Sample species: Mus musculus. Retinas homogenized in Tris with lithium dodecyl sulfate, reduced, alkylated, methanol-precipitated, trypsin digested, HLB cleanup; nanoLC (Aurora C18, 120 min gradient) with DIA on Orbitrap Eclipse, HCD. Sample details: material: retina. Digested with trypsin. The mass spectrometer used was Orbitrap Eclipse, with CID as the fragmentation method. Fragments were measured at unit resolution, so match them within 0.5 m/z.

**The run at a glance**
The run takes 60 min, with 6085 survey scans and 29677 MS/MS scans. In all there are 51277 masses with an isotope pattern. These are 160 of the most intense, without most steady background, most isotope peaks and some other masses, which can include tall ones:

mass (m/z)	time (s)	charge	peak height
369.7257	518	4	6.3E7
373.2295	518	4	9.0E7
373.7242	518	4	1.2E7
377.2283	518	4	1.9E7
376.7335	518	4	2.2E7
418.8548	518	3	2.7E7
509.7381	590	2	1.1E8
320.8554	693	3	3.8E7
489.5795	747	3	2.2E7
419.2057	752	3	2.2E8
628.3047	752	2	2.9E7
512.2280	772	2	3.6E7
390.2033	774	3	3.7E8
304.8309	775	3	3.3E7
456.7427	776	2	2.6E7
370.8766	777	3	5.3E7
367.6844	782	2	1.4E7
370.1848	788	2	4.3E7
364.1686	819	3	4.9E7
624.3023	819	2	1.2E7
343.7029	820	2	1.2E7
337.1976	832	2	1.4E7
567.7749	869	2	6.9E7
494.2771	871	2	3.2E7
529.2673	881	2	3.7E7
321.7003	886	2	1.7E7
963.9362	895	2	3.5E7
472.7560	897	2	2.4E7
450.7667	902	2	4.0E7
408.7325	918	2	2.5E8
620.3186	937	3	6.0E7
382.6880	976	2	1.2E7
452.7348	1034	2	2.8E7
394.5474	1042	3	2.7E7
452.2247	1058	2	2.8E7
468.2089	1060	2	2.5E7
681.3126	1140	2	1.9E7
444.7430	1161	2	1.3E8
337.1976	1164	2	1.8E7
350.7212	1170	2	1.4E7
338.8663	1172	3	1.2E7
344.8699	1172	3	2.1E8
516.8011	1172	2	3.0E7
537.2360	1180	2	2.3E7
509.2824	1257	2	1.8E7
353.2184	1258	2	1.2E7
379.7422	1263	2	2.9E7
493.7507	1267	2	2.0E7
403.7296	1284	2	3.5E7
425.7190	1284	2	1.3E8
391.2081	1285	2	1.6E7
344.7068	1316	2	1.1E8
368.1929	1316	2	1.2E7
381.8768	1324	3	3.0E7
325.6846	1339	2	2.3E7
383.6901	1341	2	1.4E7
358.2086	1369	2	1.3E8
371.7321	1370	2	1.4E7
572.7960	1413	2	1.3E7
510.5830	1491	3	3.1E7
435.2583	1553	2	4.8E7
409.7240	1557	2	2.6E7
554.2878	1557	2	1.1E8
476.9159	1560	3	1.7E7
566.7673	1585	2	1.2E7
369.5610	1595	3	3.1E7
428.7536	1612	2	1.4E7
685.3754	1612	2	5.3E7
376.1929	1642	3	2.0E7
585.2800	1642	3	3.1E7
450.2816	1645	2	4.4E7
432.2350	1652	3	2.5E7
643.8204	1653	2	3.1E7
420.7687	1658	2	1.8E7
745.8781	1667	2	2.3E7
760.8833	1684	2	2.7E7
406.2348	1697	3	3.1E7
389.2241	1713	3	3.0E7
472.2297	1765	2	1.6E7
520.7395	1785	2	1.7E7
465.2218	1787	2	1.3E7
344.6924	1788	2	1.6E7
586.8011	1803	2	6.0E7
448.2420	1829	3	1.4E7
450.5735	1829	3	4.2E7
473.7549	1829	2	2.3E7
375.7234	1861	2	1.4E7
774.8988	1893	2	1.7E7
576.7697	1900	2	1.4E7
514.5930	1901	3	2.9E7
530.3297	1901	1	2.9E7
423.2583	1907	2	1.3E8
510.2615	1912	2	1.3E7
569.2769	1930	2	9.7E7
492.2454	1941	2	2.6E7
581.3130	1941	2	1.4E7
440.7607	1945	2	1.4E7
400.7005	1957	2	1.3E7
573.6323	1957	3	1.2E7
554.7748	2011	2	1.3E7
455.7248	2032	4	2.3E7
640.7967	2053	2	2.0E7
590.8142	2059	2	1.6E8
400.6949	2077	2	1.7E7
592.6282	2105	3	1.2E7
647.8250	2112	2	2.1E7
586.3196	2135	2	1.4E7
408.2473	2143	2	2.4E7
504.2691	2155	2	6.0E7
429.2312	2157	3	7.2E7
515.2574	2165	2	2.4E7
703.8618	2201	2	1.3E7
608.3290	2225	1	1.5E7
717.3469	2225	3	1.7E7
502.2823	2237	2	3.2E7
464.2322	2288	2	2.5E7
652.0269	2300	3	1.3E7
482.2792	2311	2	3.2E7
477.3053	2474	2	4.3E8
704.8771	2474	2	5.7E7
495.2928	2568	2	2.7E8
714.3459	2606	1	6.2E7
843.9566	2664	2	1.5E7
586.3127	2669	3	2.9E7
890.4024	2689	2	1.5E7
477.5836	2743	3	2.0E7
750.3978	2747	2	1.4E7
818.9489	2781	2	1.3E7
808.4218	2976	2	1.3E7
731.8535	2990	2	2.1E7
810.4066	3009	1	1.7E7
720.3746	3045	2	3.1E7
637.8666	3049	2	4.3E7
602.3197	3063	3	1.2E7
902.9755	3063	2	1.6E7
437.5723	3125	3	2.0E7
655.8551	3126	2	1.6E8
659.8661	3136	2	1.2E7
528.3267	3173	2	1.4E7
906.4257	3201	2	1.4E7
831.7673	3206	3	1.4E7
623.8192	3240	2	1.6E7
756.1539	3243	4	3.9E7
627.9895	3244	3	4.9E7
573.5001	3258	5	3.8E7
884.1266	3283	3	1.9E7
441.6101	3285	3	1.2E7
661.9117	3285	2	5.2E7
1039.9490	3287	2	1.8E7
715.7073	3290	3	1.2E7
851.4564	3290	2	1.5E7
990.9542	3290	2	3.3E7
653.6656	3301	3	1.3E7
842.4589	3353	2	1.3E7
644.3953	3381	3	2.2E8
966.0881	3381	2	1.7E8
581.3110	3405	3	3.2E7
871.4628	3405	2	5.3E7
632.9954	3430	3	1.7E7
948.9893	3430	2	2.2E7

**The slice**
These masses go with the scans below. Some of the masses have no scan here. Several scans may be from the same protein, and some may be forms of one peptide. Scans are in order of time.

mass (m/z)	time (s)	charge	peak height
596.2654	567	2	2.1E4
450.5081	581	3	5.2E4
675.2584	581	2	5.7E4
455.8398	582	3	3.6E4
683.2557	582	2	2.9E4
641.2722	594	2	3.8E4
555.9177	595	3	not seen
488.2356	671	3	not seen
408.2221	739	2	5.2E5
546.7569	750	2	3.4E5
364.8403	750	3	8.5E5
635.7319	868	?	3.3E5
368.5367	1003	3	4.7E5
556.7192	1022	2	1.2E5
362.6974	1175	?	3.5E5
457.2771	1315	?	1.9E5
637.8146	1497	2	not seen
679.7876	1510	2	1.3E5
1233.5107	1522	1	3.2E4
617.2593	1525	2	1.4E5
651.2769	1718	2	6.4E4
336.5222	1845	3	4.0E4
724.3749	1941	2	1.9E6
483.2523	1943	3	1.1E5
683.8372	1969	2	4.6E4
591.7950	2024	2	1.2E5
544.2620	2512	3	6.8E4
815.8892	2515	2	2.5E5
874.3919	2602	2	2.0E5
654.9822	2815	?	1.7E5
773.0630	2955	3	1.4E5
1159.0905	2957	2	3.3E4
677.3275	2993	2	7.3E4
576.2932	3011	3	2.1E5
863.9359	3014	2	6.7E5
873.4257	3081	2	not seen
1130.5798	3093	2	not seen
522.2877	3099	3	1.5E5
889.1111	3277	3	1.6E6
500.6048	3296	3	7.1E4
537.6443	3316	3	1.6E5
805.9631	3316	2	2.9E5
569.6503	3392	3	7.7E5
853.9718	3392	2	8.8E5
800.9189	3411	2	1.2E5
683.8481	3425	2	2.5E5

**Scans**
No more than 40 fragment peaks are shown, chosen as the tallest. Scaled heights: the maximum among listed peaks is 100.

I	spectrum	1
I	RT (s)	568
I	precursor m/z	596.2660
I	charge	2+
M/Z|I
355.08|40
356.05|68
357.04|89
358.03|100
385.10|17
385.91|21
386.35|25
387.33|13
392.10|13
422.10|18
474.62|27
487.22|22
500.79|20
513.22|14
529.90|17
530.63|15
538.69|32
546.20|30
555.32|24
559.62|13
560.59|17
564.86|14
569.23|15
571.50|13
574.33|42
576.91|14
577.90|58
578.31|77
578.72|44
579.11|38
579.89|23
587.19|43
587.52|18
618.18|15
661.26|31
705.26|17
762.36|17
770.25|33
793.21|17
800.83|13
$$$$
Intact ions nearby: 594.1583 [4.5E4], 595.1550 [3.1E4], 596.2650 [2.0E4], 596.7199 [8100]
Candidate: EDSAQSSTPNR
Estimated probability: 99%
Close rivals: -
Interpreted peaks: {"b4-18": 385.10, "y3 or y7-18^2": 386.35, "y4": 487.22, "b5-18": 513.22, "y5": 574.33, "precursor-18^2": 587.19, "b6": 618.18, "y6": 661.26, "b7": 705.26}

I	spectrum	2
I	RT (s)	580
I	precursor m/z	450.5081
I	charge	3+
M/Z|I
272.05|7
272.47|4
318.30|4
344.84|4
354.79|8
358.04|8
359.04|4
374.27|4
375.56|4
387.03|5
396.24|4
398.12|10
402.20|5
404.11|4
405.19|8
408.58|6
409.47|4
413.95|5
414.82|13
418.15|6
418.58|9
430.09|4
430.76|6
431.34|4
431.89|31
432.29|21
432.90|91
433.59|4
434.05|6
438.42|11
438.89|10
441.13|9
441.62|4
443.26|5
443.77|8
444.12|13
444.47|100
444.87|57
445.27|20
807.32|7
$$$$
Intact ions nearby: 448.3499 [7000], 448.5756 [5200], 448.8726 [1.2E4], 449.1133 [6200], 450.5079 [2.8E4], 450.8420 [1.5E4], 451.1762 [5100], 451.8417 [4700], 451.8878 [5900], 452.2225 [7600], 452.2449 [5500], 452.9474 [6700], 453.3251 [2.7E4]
Candidate: HNMC[Carbamidomethyl]GDTEEEK
Estimated probability: 99%
Close rivals: -
Interpreted peaks: {"y5^2": 318.30, "b6^2": 358.04, "y7^2": 404.11, "y3": 405.19, "b7^2": 408.58, "precursor-18^3": 444.47, "y7": 807.32}

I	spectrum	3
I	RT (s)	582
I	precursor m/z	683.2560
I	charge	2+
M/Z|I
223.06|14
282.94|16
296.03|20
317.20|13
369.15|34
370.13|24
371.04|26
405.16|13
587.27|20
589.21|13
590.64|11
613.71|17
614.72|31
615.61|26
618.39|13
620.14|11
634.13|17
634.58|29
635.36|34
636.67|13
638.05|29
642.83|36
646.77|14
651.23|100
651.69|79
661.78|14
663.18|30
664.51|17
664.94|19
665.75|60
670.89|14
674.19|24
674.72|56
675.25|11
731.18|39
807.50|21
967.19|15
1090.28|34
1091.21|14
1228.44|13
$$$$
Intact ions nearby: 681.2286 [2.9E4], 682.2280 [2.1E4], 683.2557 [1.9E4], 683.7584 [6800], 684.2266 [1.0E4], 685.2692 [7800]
Candidate: HNM[Oxidation]C[Carbamidomethyl]GDTEEEK
Estimated probability: 99%
Close rivals: -
Interpreted peaks: {"a3": 371.04, "y3": 405.16, "y10^2": 614.72, "y5": 635.36, "precursor-18^2": 674.72, "b6": 731.18, "y7": 807.50, "y8": 967.19, "b9": 1090.28, "b9+i": 1091.21, "y10": 1228.44}

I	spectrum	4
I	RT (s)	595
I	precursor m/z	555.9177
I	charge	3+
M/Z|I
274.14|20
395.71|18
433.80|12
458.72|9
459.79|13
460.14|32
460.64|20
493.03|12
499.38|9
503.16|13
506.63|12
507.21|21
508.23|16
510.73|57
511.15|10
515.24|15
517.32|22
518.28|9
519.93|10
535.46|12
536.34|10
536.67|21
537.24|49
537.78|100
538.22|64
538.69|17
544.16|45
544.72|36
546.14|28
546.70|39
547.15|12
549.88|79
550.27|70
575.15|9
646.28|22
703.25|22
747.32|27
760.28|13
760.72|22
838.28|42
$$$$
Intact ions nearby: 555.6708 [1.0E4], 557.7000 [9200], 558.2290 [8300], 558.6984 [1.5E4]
Candidate: KQEEQM[Oxidation]ETEQQNK
Estimated probability: 99%
Close rivals: -
Interpreted peaks: {"b6^2": 395.71, "b7^2": 460.14, "b8^2": 510.73, "b4": 515.24, "y4": 517.32, "y4+i": 518.28, "precursor-18^3": 549.88, "b9^2": 575.15, "y5": 646.28, "b11^2": 703.25, "y6": 747.32, "b12^2 or y12-18^2": 760.28}

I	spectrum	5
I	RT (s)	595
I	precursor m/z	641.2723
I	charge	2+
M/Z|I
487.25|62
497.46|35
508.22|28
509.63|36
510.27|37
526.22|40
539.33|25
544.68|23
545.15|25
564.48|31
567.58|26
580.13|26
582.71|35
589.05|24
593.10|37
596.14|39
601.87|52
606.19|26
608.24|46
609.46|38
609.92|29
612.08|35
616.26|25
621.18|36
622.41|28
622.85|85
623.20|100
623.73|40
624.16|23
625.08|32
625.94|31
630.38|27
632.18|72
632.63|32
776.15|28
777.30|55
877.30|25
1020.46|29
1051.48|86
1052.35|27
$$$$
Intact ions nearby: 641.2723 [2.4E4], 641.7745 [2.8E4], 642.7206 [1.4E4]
Candidate: TESSTC[Carbamidomethyl]EPQSR
Estimated probability: 99%
Close rivals: -
Interpreted peaks: {"y4": 487.25, "y9^2": 526.22, "y5": 616.26, "precursor-18^2": 632.18, "y6": 776.15, "y7": 877.30, "b9": 1020.46, "y9": 1051.48, "y9+i": 1052.35}

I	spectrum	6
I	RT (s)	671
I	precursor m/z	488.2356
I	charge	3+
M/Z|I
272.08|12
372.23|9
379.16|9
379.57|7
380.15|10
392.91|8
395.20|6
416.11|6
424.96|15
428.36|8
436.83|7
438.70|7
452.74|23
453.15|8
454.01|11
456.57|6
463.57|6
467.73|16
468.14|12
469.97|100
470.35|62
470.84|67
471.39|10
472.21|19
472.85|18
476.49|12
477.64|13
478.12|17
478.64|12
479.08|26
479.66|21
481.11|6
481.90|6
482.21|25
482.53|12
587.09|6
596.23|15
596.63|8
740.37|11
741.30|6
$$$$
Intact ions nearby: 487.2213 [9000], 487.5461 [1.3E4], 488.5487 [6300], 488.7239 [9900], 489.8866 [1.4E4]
Candidate: KHEEPPADSAEPR
Estimated probability: 90%
Close rivals: -
Interpreted peaks: {"y2": 272.08, "b8^2": 452.74, "y9^2": 469.97, "y4": 472.21, "precursor-18^3": 482.53, "b11^2": 596.23}

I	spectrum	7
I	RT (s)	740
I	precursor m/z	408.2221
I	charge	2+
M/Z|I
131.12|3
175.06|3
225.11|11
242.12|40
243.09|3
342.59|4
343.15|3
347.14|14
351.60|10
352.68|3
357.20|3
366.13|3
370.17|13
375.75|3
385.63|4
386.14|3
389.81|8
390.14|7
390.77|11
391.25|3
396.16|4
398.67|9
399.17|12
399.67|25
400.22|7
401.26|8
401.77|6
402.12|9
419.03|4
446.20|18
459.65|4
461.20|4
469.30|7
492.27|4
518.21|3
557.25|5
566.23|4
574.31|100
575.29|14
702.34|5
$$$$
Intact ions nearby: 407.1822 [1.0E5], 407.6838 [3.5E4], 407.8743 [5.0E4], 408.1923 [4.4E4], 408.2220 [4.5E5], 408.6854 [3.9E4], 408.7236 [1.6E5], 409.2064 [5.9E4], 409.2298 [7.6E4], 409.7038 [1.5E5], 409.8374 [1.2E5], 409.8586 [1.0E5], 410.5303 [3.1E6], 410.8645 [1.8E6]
Candidate: IQQVGDR
Estimated probability: 99%
Close rivals: -
Interpreted peaks: {"y1": 175.06, "b2-17": 225.11, "b2": 242.12, "y3": 347.14, "y6^2": 351.60, "b3": 370.17, "precursor-18^2": 399.17, "y4": 446.20, "b4": 469.30, "y5-17": 557.25, "y5": 574.31, "y5+i": 575.29, "y6": 702.34}

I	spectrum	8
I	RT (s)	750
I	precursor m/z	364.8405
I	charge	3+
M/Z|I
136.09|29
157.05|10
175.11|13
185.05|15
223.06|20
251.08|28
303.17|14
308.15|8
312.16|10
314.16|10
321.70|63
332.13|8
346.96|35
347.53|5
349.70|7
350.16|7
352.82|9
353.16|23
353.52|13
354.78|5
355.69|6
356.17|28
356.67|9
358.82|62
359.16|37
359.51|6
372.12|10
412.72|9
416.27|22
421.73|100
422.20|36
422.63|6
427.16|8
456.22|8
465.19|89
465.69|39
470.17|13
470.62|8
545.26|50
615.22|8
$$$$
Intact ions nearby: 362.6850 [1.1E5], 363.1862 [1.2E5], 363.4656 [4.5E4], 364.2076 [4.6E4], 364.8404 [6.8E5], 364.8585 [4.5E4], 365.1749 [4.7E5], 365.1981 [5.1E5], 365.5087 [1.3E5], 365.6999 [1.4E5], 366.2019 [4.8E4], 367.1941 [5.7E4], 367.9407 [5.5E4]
Candidate: YSVQTSDHR
Estimated probability: 99%
Close rivals: -
Interpreted peaks: {"imm(Y)": 136.09, "y1-18 or y2^2": 157.05, "y1": 175.11, "a2": 223.06, "b2": 251.08, "y5^2": 308.15, "y2": 312.16, "b3-18": 332.13, "b3": 350.16, "precursor-18^3": 358.82, "y6^2": 372.12, "y7^2": 421.73, "y3": 427.16, "y8-18^2": 456.22, "y8^2": 465.19, "y5": 615.22}

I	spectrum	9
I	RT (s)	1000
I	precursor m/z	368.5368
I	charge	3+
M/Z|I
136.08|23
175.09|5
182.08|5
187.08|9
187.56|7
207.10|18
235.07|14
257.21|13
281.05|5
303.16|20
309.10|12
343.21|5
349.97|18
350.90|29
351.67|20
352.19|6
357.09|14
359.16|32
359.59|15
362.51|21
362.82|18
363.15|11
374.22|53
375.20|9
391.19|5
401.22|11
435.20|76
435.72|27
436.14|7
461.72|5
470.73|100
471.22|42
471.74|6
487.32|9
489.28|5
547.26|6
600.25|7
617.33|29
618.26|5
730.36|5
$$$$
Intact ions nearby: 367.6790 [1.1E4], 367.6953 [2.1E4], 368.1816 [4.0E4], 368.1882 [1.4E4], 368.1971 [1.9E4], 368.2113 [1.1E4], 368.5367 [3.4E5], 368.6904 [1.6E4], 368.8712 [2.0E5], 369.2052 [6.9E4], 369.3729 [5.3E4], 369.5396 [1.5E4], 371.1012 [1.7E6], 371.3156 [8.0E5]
Candidate: YARPEIAQR
Estimated probability: 99%
Close rivals: -
Interpreted peaks: {"imm(Y)": 136.08, "y1": 175.09, "a2": 207.10, "b2": 235.07, "y2": 303.16, "b5^2 or y5^2": 309.10, "precursor-18^3": 362.51, "y3": 374.22, "y3+i": 375.20, "b3": 391.19, "b7^2": 401.22, "y7^2": 435.20, "y8^2": 470.73, "y4": 487.32, "b5-17": 600.25, "b5": 617.33, "b5+i": 618.26, "b6": 730.36}

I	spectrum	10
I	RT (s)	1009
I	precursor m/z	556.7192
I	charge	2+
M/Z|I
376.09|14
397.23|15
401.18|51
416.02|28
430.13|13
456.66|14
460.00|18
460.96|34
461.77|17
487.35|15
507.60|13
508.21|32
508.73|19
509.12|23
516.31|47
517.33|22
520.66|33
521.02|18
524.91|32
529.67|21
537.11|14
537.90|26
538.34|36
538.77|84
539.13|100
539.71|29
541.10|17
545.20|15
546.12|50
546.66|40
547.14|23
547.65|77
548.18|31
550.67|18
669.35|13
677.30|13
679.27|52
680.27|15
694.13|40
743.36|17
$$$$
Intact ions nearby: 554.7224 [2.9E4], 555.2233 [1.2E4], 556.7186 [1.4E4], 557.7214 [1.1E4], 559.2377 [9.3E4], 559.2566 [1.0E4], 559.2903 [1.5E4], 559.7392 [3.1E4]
Candidate: ESNCYDPER
Estimated probability: 70%
Close rivals: -
Interpreted peaks: {"y3": 401.18, "b4-18": 416.02, "y4": 516.31, "y4+i": 517.33, "precursor-18^2": 547.65, "y5": 679.27, "y5+i": 680.27}

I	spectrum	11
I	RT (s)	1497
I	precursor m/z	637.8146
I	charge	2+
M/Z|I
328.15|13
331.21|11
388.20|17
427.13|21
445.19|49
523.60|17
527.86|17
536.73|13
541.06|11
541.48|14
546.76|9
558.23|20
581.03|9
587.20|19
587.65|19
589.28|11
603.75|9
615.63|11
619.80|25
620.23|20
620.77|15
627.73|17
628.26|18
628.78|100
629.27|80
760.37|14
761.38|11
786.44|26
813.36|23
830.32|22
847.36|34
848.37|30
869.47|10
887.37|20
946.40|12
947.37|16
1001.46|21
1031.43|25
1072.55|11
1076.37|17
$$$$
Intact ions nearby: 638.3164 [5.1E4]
Candidate: SDANTDLIGGSPK
Estimated probability: 99%
Close rivals: -
Interpreted peaks: {"y3": 331.21, "y4 or b4": 388.20, "y5": 445.19, "y11^2": 536.73, "y6": 558.23, "b6-17": 587.20, "precursor-18^2": 628.78, "y8": 786.44, "b8-17": 813.36, "b8": 830.32, "b9 or y9": 887.37, "y10": 1001.46, "b11": 1031.43, "y11": 1072.55}

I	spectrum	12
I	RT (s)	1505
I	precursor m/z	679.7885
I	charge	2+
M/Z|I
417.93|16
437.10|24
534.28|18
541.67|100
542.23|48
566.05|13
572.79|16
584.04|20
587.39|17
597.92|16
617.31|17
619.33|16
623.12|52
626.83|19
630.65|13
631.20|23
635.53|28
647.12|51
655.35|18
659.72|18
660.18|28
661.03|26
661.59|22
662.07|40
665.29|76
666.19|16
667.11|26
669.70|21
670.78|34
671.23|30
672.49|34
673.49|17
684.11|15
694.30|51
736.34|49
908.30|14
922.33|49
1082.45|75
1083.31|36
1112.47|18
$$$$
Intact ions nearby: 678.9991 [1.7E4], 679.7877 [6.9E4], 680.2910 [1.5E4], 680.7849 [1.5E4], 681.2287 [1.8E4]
Candidate: YIC[Carbamidomethyl]GEAPDYDR
Estimated probability: 99%
Close rivals: -
Interpreted peaks: {"b3": 437.10, "y9^2": 541.67, "b5": 623.12, "y5": 665.29, "y5+i": 666.19, "precursor-18^2": 670.78, "b6": 694.30, "y6": 736.34, "y8": 922.33, "y9": 1082.45, "y9+i": 1083.31}

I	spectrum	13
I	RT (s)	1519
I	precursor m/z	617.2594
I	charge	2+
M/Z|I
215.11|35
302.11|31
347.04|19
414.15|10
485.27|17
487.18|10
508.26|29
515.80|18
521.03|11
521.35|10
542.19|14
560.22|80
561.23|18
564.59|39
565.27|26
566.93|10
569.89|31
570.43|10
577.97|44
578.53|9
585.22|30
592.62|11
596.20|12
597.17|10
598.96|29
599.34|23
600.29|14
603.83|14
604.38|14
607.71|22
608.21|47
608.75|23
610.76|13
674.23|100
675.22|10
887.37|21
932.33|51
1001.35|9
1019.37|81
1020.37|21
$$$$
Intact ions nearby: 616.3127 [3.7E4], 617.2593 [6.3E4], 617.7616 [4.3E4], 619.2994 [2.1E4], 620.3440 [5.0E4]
Candidate: SSGDPTEEESPV
Estimated probability: 85%
Close rivals: -
Interpreted peaks: {"y2": 215.11, "y3": 302.11, "b4": 347.04, "y4-17": 414.15, "y5-18": 542.19, "y5": 560.22, "y5+i": 561.23, "precursor-18^2": 608.21, "b7": 674.23, "b7+i": 675.22, "y8": 887.37, "b9": 932.33, "b10-18": 1001.35, "b10": 1019.37, "b10+i": 1020.37}

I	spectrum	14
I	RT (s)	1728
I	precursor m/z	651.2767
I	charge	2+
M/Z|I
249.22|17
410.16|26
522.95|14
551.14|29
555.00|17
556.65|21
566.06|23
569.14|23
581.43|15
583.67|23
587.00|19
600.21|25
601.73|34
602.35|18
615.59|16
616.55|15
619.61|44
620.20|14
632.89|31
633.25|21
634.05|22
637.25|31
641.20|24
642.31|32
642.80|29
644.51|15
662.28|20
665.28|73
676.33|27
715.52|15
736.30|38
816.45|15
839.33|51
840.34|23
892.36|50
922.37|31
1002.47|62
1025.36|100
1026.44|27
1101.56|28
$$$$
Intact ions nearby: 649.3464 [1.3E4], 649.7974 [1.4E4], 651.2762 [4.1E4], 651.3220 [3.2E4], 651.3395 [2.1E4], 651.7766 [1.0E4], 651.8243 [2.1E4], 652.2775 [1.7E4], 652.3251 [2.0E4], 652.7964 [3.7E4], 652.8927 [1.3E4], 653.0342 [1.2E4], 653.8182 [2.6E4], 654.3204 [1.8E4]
Compared with scan 12, the neutral mass is about 57.02 Da lighter. Shared peaks include that scan's y5, y6 and y8. Shifted by that mass: scan 12's b6 to 637.25, y9 to 1025.36.
Candidate: YICGEAPDYDR
Estimated probability: 80%
Close rivals: -
Interpreted peaks: {"a2": 249.22, "y4-17": 551.14, "b6": 637.25, "precursor-18^2": 642.31, "y5": 665.28, "y6": 736.30, "y8": 922.37, "y9": 1025.36, "y9+i": 1026.44}

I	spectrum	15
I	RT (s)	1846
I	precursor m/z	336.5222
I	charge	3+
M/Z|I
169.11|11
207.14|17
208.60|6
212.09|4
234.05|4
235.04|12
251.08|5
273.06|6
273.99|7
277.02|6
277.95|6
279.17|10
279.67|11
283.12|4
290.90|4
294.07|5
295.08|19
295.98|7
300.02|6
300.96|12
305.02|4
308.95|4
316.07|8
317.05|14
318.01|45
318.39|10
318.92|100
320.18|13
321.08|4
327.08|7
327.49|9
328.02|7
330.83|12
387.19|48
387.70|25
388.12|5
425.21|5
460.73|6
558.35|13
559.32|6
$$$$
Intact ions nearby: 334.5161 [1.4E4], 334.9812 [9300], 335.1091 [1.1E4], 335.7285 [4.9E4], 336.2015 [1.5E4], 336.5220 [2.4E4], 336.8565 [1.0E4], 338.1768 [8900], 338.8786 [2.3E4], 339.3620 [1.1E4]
Candidate: SFLEDIRK
Estimated probability: 65%
Close rivals: -
Interpreted peaks: {"a2": 207.14, "b2": 235.04, "a3": 320.18, "y6^2": 387.19, "y7^2": 460.73}

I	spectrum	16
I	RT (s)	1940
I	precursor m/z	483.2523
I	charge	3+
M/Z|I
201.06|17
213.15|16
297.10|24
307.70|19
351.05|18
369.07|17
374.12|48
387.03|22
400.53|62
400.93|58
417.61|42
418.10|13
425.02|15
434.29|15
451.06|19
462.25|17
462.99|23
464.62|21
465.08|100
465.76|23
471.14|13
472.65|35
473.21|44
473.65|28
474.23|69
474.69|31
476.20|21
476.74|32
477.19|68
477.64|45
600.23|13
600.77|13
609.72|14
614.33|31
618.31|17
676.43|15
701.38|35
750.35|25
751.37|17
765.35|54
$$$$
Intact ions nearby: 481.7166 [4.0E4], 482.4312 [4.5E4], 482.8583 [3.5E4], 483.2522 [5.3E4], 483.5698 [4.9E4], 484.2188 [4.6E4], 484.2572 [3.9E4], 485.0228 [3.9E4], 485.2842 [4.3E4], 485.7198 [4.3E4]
Candidate: LVADNYASPELGAK
Estimated probability: 90%
Close rivals: -
Interpreted peaks: {"y2-17": 201.06, "b2": 213.15, "y6^2": 307.70, "y7^2": 351.05, "b7^2": 374.12, "y8^2": 387.03, "b8^2": 417.61, "precursor-18^3": 477.64, "y6": 614.33, "y12^2": 618.31, "b6": 676.43, "y7": 701.38}

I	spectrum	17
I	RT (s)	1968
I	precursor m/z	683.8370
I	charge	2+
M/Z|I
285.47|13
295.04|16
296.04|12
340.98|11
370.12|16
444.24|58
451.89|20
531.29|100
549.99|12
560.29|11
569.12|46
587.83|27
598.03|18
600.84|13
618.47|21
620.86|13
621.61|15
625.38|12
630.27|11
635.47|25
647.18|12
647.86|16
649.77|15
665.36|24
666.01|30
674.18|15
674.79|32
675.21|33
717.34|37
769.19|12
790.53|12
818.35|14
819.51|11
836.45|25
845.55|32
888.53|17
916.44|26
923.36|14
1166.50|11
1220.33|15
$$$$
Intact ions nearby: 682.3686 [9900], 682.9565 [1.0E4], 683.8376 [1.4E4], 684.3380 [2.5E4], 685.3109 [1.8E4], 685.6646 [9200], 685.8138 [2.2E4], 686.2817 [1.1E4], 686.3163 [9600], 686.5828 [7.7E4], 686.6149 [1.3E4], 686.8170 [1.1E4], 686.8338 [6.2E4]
Candidate: LSCFAQSVSPAEK
Estimated probability: 99%
Close rivals: -
Interpreted peaks: {"y4": 444.24, "y5": 531.29, "y12-18^2": 618.47, "y6": 630.27, "precursor-18^2": 675.21, "y7": 717.34, "b8-18": 818.35, "b8": 836.45, "y8": 845.55, "y9": 916.44, "b9": 923.36, "y11": 1166.50}

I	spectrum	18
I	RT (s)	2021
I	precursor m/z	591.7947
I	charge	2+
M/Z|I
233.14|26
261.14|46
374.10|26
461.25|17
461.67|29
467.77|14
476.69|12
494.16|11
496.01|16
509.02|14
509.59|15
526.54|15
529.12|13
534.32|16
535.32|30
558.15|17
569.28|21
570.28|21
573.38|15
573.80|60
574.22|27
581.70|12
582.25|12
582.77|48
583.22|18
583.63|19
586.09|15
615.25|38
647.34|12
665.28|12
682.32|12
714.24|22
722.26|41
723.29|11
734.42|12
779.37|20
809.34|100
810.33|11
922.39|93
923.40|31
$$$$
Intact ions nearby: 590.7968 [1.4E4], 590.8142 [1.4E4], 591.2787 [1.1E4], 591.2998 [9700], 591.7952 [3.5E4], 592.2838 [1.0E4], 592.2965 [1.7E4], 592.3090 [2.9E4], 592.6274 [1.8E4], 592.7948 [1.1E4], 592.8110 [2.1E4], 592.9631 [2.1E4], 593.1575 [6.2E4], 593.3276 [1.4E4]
Candidate: LFISGACDASAK
Estimated probability: 90%
Close rivals: -
Interpreted peaks: {"a2": 233.14, "b2": 261.14, "b3": 374.10, "b4": 461.25, "y10^2": 461.67, "y11^2": 535.32, "precursor-18^2": 582.77, "y7": 665.28, "y8": 722.26, "y8+i": 723.29, "a8": 779.37, "y9": 809.34, "y9+i": 810.33, "y10": 922.39, "y10+i": 923.40}

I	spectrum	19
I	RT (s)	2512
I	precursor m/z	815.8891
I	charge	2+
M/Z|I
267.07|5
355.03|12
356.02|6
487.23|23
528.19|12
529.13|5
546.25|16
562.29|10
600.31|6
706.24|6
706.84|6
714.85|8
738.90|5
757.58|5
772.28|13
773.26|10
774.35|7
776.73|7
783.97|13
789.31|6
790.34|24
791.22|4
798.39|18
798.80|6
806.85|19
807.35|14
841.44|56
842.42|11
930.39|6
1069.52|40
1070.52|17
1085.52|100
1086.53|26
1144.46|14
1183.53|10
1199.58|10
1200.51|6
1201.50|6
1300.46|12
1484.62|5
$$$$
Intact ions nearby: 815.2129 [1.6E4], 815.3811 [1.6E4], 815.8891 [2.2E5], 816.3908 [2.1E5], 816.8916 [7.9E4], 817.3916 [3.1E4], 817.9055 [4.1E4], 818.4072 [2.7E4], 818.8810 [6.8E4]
Candidate: MAQTNPM[Oxidation]PGSLGPWK
Estimated probability: 98%
Close rivals: -
Interpreted peaks: {"y4": 487.23, "b5-18": 528.19, "b5": 546.25, "y5": 600.31, "y13^2": 714.85, "b7-18": 772.28, "b7": 790.34, "b7+i": 791.22, "precursor-18^2": 806.85, "y8": 841.44, "y8+i": 842.42, "y10": 1085.52, "y10+i": 1086.53, "b11": 1144.46, "b12-18": 1183.53, "y11": 1199.58, "y11+i": 1200.51, "b12": 1201.50, "y12": 1300.46, "b14": 1484.62}

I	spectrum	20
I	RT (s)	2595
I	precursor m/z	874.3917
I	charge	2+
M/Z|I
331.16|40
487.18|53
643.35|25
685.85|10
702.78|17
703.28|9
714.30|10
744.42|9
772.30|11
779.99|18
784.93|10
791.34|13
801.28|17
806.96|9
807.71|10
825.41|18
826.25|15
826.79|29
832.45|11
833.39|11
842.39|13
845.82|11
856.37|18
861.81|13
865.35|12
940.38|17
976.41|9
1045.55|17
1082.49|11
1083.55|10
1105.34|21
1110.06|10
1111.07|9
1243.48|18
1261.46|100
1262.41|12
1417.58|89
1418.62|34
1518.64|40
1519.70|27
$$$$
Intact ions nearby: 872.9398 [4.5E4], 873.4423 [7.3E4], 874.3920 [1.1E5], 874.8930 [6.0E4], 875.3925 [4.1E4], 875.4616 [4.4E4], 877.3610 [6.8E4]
Candidate: SVGAEDGSSWEGVGVTPN
Estimated probability: 90%
Close rivals: -
Interpreted peaks: {"y3": 331.16, "y5": 487.18, "y7": 643.35, "b8": 703.28, "y8 or b9-18": 772.30, "precursor-18^2": 865.35, "y9-18": 940.38, "b10": 976.41, "y10": 1045.55, "b11": 1105.34, "b13-18": 1243.48, "b13": 1261.46, "b13+i": 1262.41, "b15": 1417.58, "b15+i": 1418.62, "b16": 1518.64, "b16+i": 1519.70}

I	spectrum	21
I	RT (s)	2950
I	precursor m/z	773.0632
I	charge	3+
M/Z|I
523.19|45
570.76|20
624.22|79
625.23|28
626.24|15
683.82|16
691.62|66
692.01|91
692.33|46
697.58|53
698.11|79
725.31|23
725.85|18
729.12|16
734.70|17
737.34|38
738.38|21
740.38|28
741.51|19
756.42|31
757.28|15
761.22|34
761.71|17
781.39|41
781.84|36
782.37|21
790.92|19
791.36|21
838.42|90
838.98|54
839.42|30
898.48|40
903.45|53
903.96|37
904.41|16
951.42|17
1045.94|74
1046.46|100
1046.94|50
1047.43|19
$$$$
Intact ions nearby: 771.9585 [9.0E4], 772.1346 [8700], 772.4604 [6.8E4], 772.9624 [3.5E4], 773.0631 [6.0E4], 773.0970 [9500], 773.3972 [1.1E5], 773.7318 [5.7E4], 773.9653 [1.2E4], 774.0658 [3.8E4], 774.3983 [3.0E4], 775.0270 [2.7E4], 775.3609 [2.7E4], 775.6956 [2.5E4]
Candidate: IIPSTPFPQEGQALTLTC[Carbamidomethyl]ESK
Estimated probability: 90%
Close rivals: -
Interpreted peaks: {"y4": 523.19, "y5": 624.22, "y5+i": 625.23, "b13^2": 683.82, "y6": 737.34, "b14^2": 740.38, "b7": 756.42, "b7+i": 757.28, "y14^2": 781.39, "b15^2": 791.36, "y7": 838.42, "b17^2": 898.48, "y16^2": 903.45, "y8": 951.42, "y19^2": 1046.46}

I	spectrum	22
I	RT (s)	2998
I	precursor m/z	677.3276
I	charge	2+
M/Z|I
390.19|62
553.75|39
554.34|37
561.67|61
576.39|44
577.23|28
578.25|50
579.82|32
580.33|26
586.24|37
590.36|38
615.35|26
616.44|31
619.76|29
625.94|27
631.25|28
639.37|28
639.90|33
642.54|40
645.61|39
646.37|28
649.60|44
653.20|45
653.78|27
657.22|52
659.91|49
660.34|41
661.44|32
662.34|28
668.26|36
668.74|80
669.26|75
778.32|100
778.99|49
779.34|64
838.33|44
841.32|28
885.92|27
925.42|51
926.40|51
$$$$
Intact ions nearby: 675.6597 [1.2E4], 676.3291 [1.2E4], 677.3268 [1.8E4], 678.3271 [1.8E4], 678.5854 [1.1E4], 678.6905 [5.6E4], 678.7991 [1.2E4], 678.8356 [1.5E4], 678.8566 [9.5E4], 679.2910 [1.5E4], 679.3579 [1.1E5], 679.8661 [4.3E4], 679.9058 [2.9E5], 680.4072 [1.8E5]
Candidate: SLDLFGCEVTNR
Estimated probability: 65%
Close rivals: -
Interpreted peaks: {"y3": 390.19, "b5": 576.39, "b6-18": 615.35, "precursor-18^2": 668.74, "y7": 778.32, "y8": 925.42}

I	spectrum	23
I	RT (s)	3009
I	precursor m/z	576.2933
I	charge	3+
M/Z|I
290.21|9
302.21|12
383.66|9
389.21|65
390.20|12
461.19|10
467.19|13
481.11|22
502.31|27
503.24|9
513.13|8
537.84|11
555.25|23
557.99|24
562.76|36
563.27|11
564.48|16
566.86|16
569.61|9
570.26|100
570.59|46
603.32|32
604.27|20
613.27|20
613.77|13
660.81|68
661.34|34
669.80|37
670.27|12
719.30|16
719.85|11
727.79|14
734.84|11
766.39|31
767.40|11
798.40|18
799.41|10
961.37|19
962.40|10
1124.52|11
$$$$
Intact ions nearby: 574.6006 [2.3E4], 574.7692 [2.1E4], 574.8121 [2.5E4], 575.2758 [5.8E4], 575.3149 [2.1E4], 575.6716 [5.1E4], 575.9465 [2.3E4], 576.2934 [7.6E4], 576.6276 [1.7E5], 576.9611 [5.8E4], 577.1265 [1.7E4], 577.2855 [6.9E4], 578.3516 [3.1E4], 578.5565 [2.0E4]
Candidate: LQEALQDYYTLVDR
Estimated probability: 99%
Close rivals: -
Interpreted peaks: {"y2": 290.21, "y5^2": 302.21, "y6^2": 383.66, "y3": 389.21, "y3+i": 390.20, "b8^2": 481.11, "y4": 502.31, "y4+i": 503.24, "b5": 555.25, "b9^2": 562.76, "precursor-18^3": 570.26, "y5": 603.32, "b10^2": 613.27, "b11-18^2": 660.81, "b11^2": 669.80, "b12^2": 719.30, "y6": 766.39, "y6+i": 767.40, "b7": 798.40, "b7+i": 799.41, "b8": 961.37, "b8+i": 962.40, "b9": 1124.52}

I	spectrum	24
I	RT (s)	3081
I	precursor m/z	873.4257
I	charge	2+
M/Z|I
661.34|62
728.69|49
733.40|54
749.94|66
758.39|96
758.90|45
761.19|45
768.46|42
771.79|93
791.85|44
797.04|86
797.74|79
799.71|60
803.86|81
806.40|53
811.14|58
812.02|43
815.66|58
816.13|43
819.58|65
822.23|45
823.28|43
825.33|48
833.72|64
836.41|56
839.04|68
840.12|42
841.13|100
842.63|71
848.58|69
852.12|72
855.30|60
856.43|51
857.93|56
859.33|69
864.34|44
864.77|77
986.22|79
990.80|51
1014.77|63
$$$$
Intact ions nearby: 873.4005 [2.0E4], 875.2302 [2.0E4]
Candidate: AIEEGTLEEIEEEVR
Estimated probability: 45%
Close rivals: -
Interpreted peaks: {"y5": 661.34, "precursor-18^2": 864.77}

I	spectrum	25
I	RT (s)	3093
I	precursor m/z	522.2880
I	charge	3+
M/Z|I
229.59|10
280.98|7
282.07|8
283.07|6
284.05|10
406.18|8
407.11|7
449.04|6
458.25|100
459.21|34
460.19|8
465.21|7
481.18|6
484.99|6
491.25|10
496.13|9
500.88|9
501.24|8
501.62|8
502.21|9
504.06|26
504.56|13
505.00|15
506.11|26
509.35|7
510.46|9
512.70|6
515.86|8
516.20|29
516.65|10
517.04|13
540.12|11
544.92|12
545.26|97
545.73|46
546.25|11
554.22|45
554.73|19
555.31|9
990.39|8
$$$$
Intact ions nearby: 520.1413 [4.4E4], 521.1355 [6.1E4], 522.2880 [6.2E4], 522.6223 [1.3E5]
Candidate: IGQSNFFLTVPVSR
Estimated probability: 35%
Close rivals: -
Interpreted peaks: {"y4^2": 229.59, "b3-17": 282.07, "y4": 458.25, "y4+i": 459.21, "precursor-18^3": 516.65, "b10-18^2": 545.26, "b10^2": 554.22, "b9-18": 990.39}

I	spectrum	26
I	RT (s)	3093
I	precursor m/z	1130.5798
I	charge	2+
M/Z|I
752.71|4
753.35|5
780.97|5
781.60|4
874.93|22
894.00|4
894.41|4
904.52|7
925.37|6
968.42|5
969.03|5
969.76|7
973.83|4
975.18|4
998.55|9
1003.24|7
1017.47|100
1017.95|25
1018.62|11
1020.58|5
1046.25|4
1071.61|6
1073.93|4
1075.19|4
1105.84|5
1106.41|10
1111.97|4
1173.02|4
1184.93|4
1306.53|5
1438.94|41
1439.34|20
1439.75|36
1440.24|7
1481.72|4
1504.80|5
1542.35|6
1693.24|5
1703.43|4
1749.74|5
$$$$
Against scan 21, this peptide measures about 57.02 Da lighter. Moved by the same mass, divided by the ion's charge: scan 21's y7 to 781.60, y8 to 894.41, y16^2 to 874.93, y19^2 to 1017.47.
Candidate: IIPSTPFPQEGQALTLTCESK
Estimated probability: 90%
Close rivals: -
Interpreted peaks: {"y7": 781.60, "y16^2": 874.93, "y8": 894.41, "y17^2": 925.37, "y18^2": 969.03, "y19^2": 1017.47, "y14": 1504.80}

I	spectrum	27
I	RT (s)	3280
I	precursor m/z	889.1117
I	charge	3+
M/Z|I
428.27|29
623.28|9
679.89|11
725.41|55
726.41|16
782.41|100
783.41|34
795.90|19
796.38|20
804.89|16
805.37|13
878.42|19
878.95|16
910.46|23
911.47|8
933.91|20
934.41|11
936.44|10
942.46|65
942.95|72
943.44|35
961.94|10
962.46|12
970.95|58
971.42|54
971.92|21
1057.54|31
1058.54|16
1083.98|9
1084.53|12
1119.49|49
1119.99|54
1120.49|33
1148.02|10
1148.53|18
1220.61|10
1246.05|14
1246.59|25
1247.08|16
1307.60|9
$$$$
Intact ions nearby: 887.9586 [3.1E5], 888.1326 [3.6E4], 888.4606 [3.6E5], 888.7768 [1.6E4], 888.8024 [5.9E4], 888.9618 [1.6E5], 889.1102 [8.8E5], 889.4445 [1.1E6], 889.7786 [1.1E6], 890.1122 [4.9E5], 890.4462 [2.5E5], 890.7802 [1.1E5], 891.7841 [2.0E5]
Candidate: HNPGGPSSAMPLVLSYFQGPEAGPVR
Estimated probability: 90%
Close rivals: -
Interpreted peaks: {"y4": 428.27, "b13^2": 623.28, "b14^2": 679.89, "y7": 725.41, "y7+i": 726.41, "y8": 782.41, "y8+i": 783.41, "b16-18^2": 795.90, "b16^2": 804.89, "b9": 805.37, "b17^2": 878.42, "y9": 910.46, "y9+i": 911.47, "b18-17^2 or b18-18^2": 933.91, "b10": 936.44, "b18^2": 942.95, "b19-18^2": 961.94, "b19^2": 970.95, "y10": 1057.54, "y10+i": 1058.54, "b21^2": 1083.98, "b22^2": 1119.99, "b23^2": 1148.53, "y11": 1220.61, "b25^2": 1246.59, "y12": 1307.60}

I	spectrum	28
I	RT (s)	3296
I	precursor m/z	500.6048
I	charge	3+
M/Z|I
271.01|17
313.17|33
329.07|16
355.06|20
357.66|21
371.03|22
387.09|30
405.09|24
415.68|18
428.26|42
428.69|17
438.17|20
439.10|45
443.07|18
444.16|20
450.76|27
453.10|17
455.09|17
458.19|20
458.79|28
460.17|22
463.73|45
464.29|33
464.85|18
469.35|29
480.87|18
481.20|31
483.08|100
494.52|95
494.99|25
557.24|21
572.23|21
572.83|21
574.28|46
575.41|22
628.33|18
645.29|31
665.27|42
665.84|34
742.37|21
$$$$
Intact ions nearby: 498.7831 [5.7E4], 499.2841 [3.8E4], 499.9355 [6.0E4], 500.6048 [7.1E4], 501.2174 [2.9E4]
Candidate: GLQAVMAALANGEVR
Estimated probability: 99%
Close rivals: -
Interpreted peaks: {"y8^2": 415.68, "b9^2": 428.26, "y9^2": 450.76, "y4": 460.17, "b10^2": 463.73, "b5": 469.35, "precursor-18^3": 494.52, "y5": 574.28, "y5+i": 575.41, "y6-17": 628.33, "y6": 645.29, "y13^2": 665.27, "b8": 742.37}

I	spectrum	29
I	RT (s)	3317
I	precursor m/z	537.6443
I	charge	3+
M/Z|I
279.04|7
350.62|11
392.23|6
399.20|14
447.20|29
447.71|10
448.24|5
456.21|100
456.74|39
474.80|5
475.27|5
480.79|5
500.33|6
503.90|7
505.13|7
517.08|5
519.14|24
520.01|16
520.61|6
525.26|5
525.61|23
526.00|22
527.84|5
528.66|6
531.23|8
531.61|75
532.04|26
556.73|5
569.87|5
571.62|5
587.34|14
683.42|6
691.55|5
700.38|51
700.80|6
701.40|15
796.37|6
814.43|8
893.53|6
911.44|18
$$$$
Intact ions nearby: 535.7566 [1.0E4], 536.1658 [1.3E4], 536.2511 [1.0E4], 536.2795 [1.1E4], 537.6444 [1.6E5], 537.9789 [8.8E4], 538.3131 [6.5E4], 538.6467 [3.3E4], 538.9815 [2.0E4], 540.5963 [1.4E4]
Candidate: LLTQMLPPSVAEALK
Estimated probability: 90%
Close rivals: -
Interpreted peaks: {"y9^2": 456.74, "y5": 531.23, "b5": 587.34, "b6-17": 683.42, "b6": 700.38, "y8": 814.43, "y9-18": 893.53, "y9": 911.44}

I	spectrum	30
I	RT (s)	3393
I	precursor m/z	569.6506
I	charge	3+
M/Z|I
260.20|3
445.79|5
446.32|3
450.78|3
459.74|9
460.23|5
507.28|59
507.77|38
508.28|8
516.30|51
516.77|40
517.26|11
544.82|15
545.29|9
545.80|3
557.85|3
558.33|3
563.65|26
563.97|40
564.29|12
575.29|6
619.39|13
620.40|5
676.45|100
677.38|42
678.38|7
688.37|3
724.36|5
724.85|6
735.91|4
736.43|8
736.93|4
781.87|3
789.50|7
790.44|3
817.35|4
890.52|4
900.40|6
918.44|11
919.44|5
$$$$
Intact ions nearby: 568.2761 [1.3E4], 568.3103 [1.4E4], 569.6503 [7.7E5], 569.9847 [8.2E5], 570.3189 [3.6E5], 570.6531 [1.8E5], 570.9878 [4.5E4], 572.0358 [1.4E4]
Candidate: FADAAVLETLGPYVLK
Estimated probability: 90%
Close rivals: -
Interpreted peaks: {"y2": 260.20, "y8^2": 445.79, "b9-18^2": 450.78, "b9^2": 459.74, "b10-18^2": 507.28, "b10^2": 516.30, "b11^2": 544.82, "y10-18^2": 557.85, "precursor-18^3": 563.97, "b6": 575.29, "y5": 619.39, "y5+i": 620.40, "y6": 676.45, "y6+i": 677.38, "b7": 688.37, "b14^2": 724.36, "y14-18^2": 735.91, "y7": 789.50, "y7+i": 790.44, "b8": 817.35, "y8": 890.52, "b9": 918.44, "b9+i": 919.44}

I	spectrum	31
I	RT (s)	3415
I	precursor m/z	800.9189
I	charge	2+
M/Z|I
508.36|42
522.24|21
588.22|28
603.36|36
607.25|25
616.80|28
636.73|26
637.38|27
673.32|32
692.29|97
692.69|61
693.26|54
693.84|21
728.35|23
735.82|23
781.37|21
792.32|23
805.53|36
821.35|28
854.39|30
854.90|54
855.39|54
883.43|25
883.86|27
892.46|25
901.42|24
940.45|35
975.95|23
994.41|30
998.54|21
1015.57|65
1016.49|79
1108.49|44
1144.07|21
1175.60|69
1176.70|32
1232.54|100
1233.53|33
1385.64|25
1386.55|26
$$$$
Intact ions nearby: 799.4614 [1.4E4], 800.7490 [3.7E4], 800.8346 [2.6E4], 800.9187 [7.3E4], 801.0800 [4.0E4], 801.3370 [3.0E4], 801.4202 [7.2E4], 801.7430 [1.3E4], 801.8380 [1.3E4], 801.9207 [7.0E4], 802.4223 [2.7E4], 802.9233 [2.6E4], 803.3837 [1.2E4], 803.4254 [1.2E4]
Candidate: VGVLGPWACDPIFAR
Estimated probability: 99%
Close rivals: -
Interpreted peaks: {"y10^2": 588.22, "y5": 603.36, "y11^2": 616.80, "y12^2": 673.32, "y7": 821.35, "b9": 883.43, "y8": 892.46, "b10": 998.54, "y10": 1175.60, "y10+i": 1176.70, "y11": 1232.54, "y11+i": 1233.53}

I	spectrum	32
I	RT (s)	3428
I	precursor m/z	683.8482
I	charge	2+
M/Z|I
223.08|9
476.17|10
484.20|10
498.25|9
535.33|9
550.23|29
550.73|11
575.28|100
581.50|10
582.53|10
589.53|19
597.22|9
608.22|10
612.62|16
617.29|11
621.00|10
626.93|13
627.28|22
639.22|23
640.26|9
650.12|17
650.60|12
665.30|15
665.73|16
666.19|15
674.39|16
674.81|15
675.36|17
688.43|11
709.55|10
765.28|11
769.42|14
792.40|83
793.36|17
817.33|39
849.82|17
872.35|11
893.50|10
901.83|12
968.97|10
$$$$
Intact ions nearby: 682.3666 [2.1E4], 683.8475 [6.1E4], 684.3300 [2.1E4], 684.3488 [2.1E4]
Candidate: none found

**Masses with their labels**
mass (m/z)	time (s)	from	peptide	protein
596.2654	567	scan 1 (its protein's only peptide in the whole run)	EDSAQSSTPNR	Camsap2 (rests on one peptide)
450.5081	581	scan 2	HNMC[Carbamidomethyl]GDTEEEK	Gstm5
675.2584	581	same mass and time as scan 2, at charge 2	HNMC[Carbamidomethyl]GDTEEEK	Gstm5
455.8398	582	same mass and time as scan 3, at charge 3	HNM[Oxidation]C[Carbamidomethyl]GDTEEEK	Gstm5
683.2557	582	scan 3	HNM[Oxidation]C[Carbamidomethyl]GDTEEEK	Gstm5
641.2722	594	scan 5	TESSTC[Carbamidomethyl]EPQSR	Fam114a2
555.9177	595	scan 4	KQEEQM[Oxidation]ETEQQNK	Psip1
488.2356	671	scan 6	KHEEPPADSAEPR	Tulp1
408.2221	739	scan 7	IQQVGDR	Cltc
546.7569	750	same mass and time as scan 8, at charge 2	YSVQTSDHR	Fscn1
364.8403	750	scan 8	YSVQTSDHR	Fscn1
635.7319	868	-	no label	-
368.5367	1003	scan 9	YARPEIAQR	Rbp3
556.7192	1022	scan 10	ESNCYDPER (uncertain)	Cltc, if the peptide is right
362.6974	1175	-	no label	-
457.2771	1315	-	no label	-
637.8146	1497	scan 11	SDANTDLIGGSPK	Slc16a1
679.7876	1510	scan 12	YIC[Carbamidomethyl]GEAPDYDR	Gstm5
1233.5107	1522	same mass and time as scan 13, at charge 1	SSGDPTEEESPV	Slc16a1
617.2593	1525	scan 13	SSGDPTEEESPV	Slc16a1
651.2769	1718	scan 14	YICGEAPDYDR (uncertain)	Gstm5, if the peptide is right
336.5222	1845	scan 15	SFLEDIRK (uncertain)	Pgd, if the peptide is right
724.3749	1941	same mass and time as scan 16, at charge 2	LVADNYASPELGAK	Rbp3
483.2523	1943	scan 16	LVADNYASPELGAK	Rbp3
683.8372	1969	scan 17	LSCFAQSVSPAEK	Fscn1
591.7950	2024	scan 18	LFISGACDASAK	Gnb3
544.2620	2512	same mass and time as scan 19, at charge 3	MAQTNPM[Oxidation]PGSLGPWK	Cryba1
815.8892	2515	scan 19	MAQTNPM[Oxidation]PGSLGPWK	Cryba1
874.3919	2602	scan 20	SVGAEDGSSWEGVGVTPN	Rbp3
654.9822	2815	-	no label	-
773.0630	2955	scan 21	IIPSTPFPQEGQALTLTC[Carbamidomethyl]ESK	Cadm2
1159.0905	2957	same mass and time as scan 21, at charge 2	IIPSTPFPQEGQALTLTC[Carbamidomethyl]ESK	Cadm2
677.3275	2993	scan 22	SLDLFGCEVTNR (uncertain)	Anp32b, if the peptide is right
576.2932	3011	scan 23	LQEALQDYYTLVDR	Rbp3
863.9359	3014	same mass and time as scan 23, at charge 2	LQEALQDYYTLVDR	Rbp3
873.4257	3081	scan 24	AIEEGTLEEIEEEVR (only a guess)	Smarca4, if the peptide is right
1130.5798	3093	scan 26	IIPSTPFPQEGQALTLTCESK	Cadm2
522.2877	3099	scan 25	IGQSNFFLTVPVSR (only a guess)	Rbp3, if the peptide is right
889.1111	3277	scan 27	HNPGGPSSAMPLVLSYFQGPEAGPVR	Rbp3
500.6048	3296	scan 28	GLQAVMAALANGEVR	Bbs1
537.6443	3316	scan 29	LLTQMLPPSVAEALK	Gucy2e
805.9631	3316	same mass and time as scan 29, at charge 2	LLTQMLPPSVAEALK	Gucy2e
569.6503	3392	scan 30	FADAAVLETLGPYVLK	Rbp3
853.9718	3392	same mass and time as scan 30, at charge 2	FADAAVLETLGPYVLK	Rbp3
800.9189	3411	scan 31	VGVLGPWACDPIFAR	Gucy2e
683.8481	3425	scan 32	no label	-

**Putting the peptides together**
- Scans 2, 3 and 12: 2 peptides of Glutathione S-transferase Mu 5 (Gstm5, P48774). These scans cover residues 36-46 and 87-97 of its 224 residues. Scan 14 may belong here too.
- Scans 8 and 17: 2 peptides of Fascin (Fscn1, Q61553). These scans cover residues 119-131 and 186-194 of its 493 residues.
- Scans 9, 16, 20, 23, 27 and 30: 6 peptides of Retinol-binding protein 3 (Rbp3, P49194). These scans cover residues 333-346, 445-460, 478-503, 649-657, 945-958 and 1195-1212 of its 1234 residues. Scan 25 may belong here too.
- Scans 11 and 13: 2 peptides of Monocarboxylate transporter 1 (Slc16a1, P53986). These scans cover residues 220-232 and 482-493 of its 493 residues.
- Scans 29 and 31: 2 peptides of Retinal guanylyl cyclase 1 (Gucy2e, P52785). These scans cover residues 59-73 and 855-869 of its 1108 residues.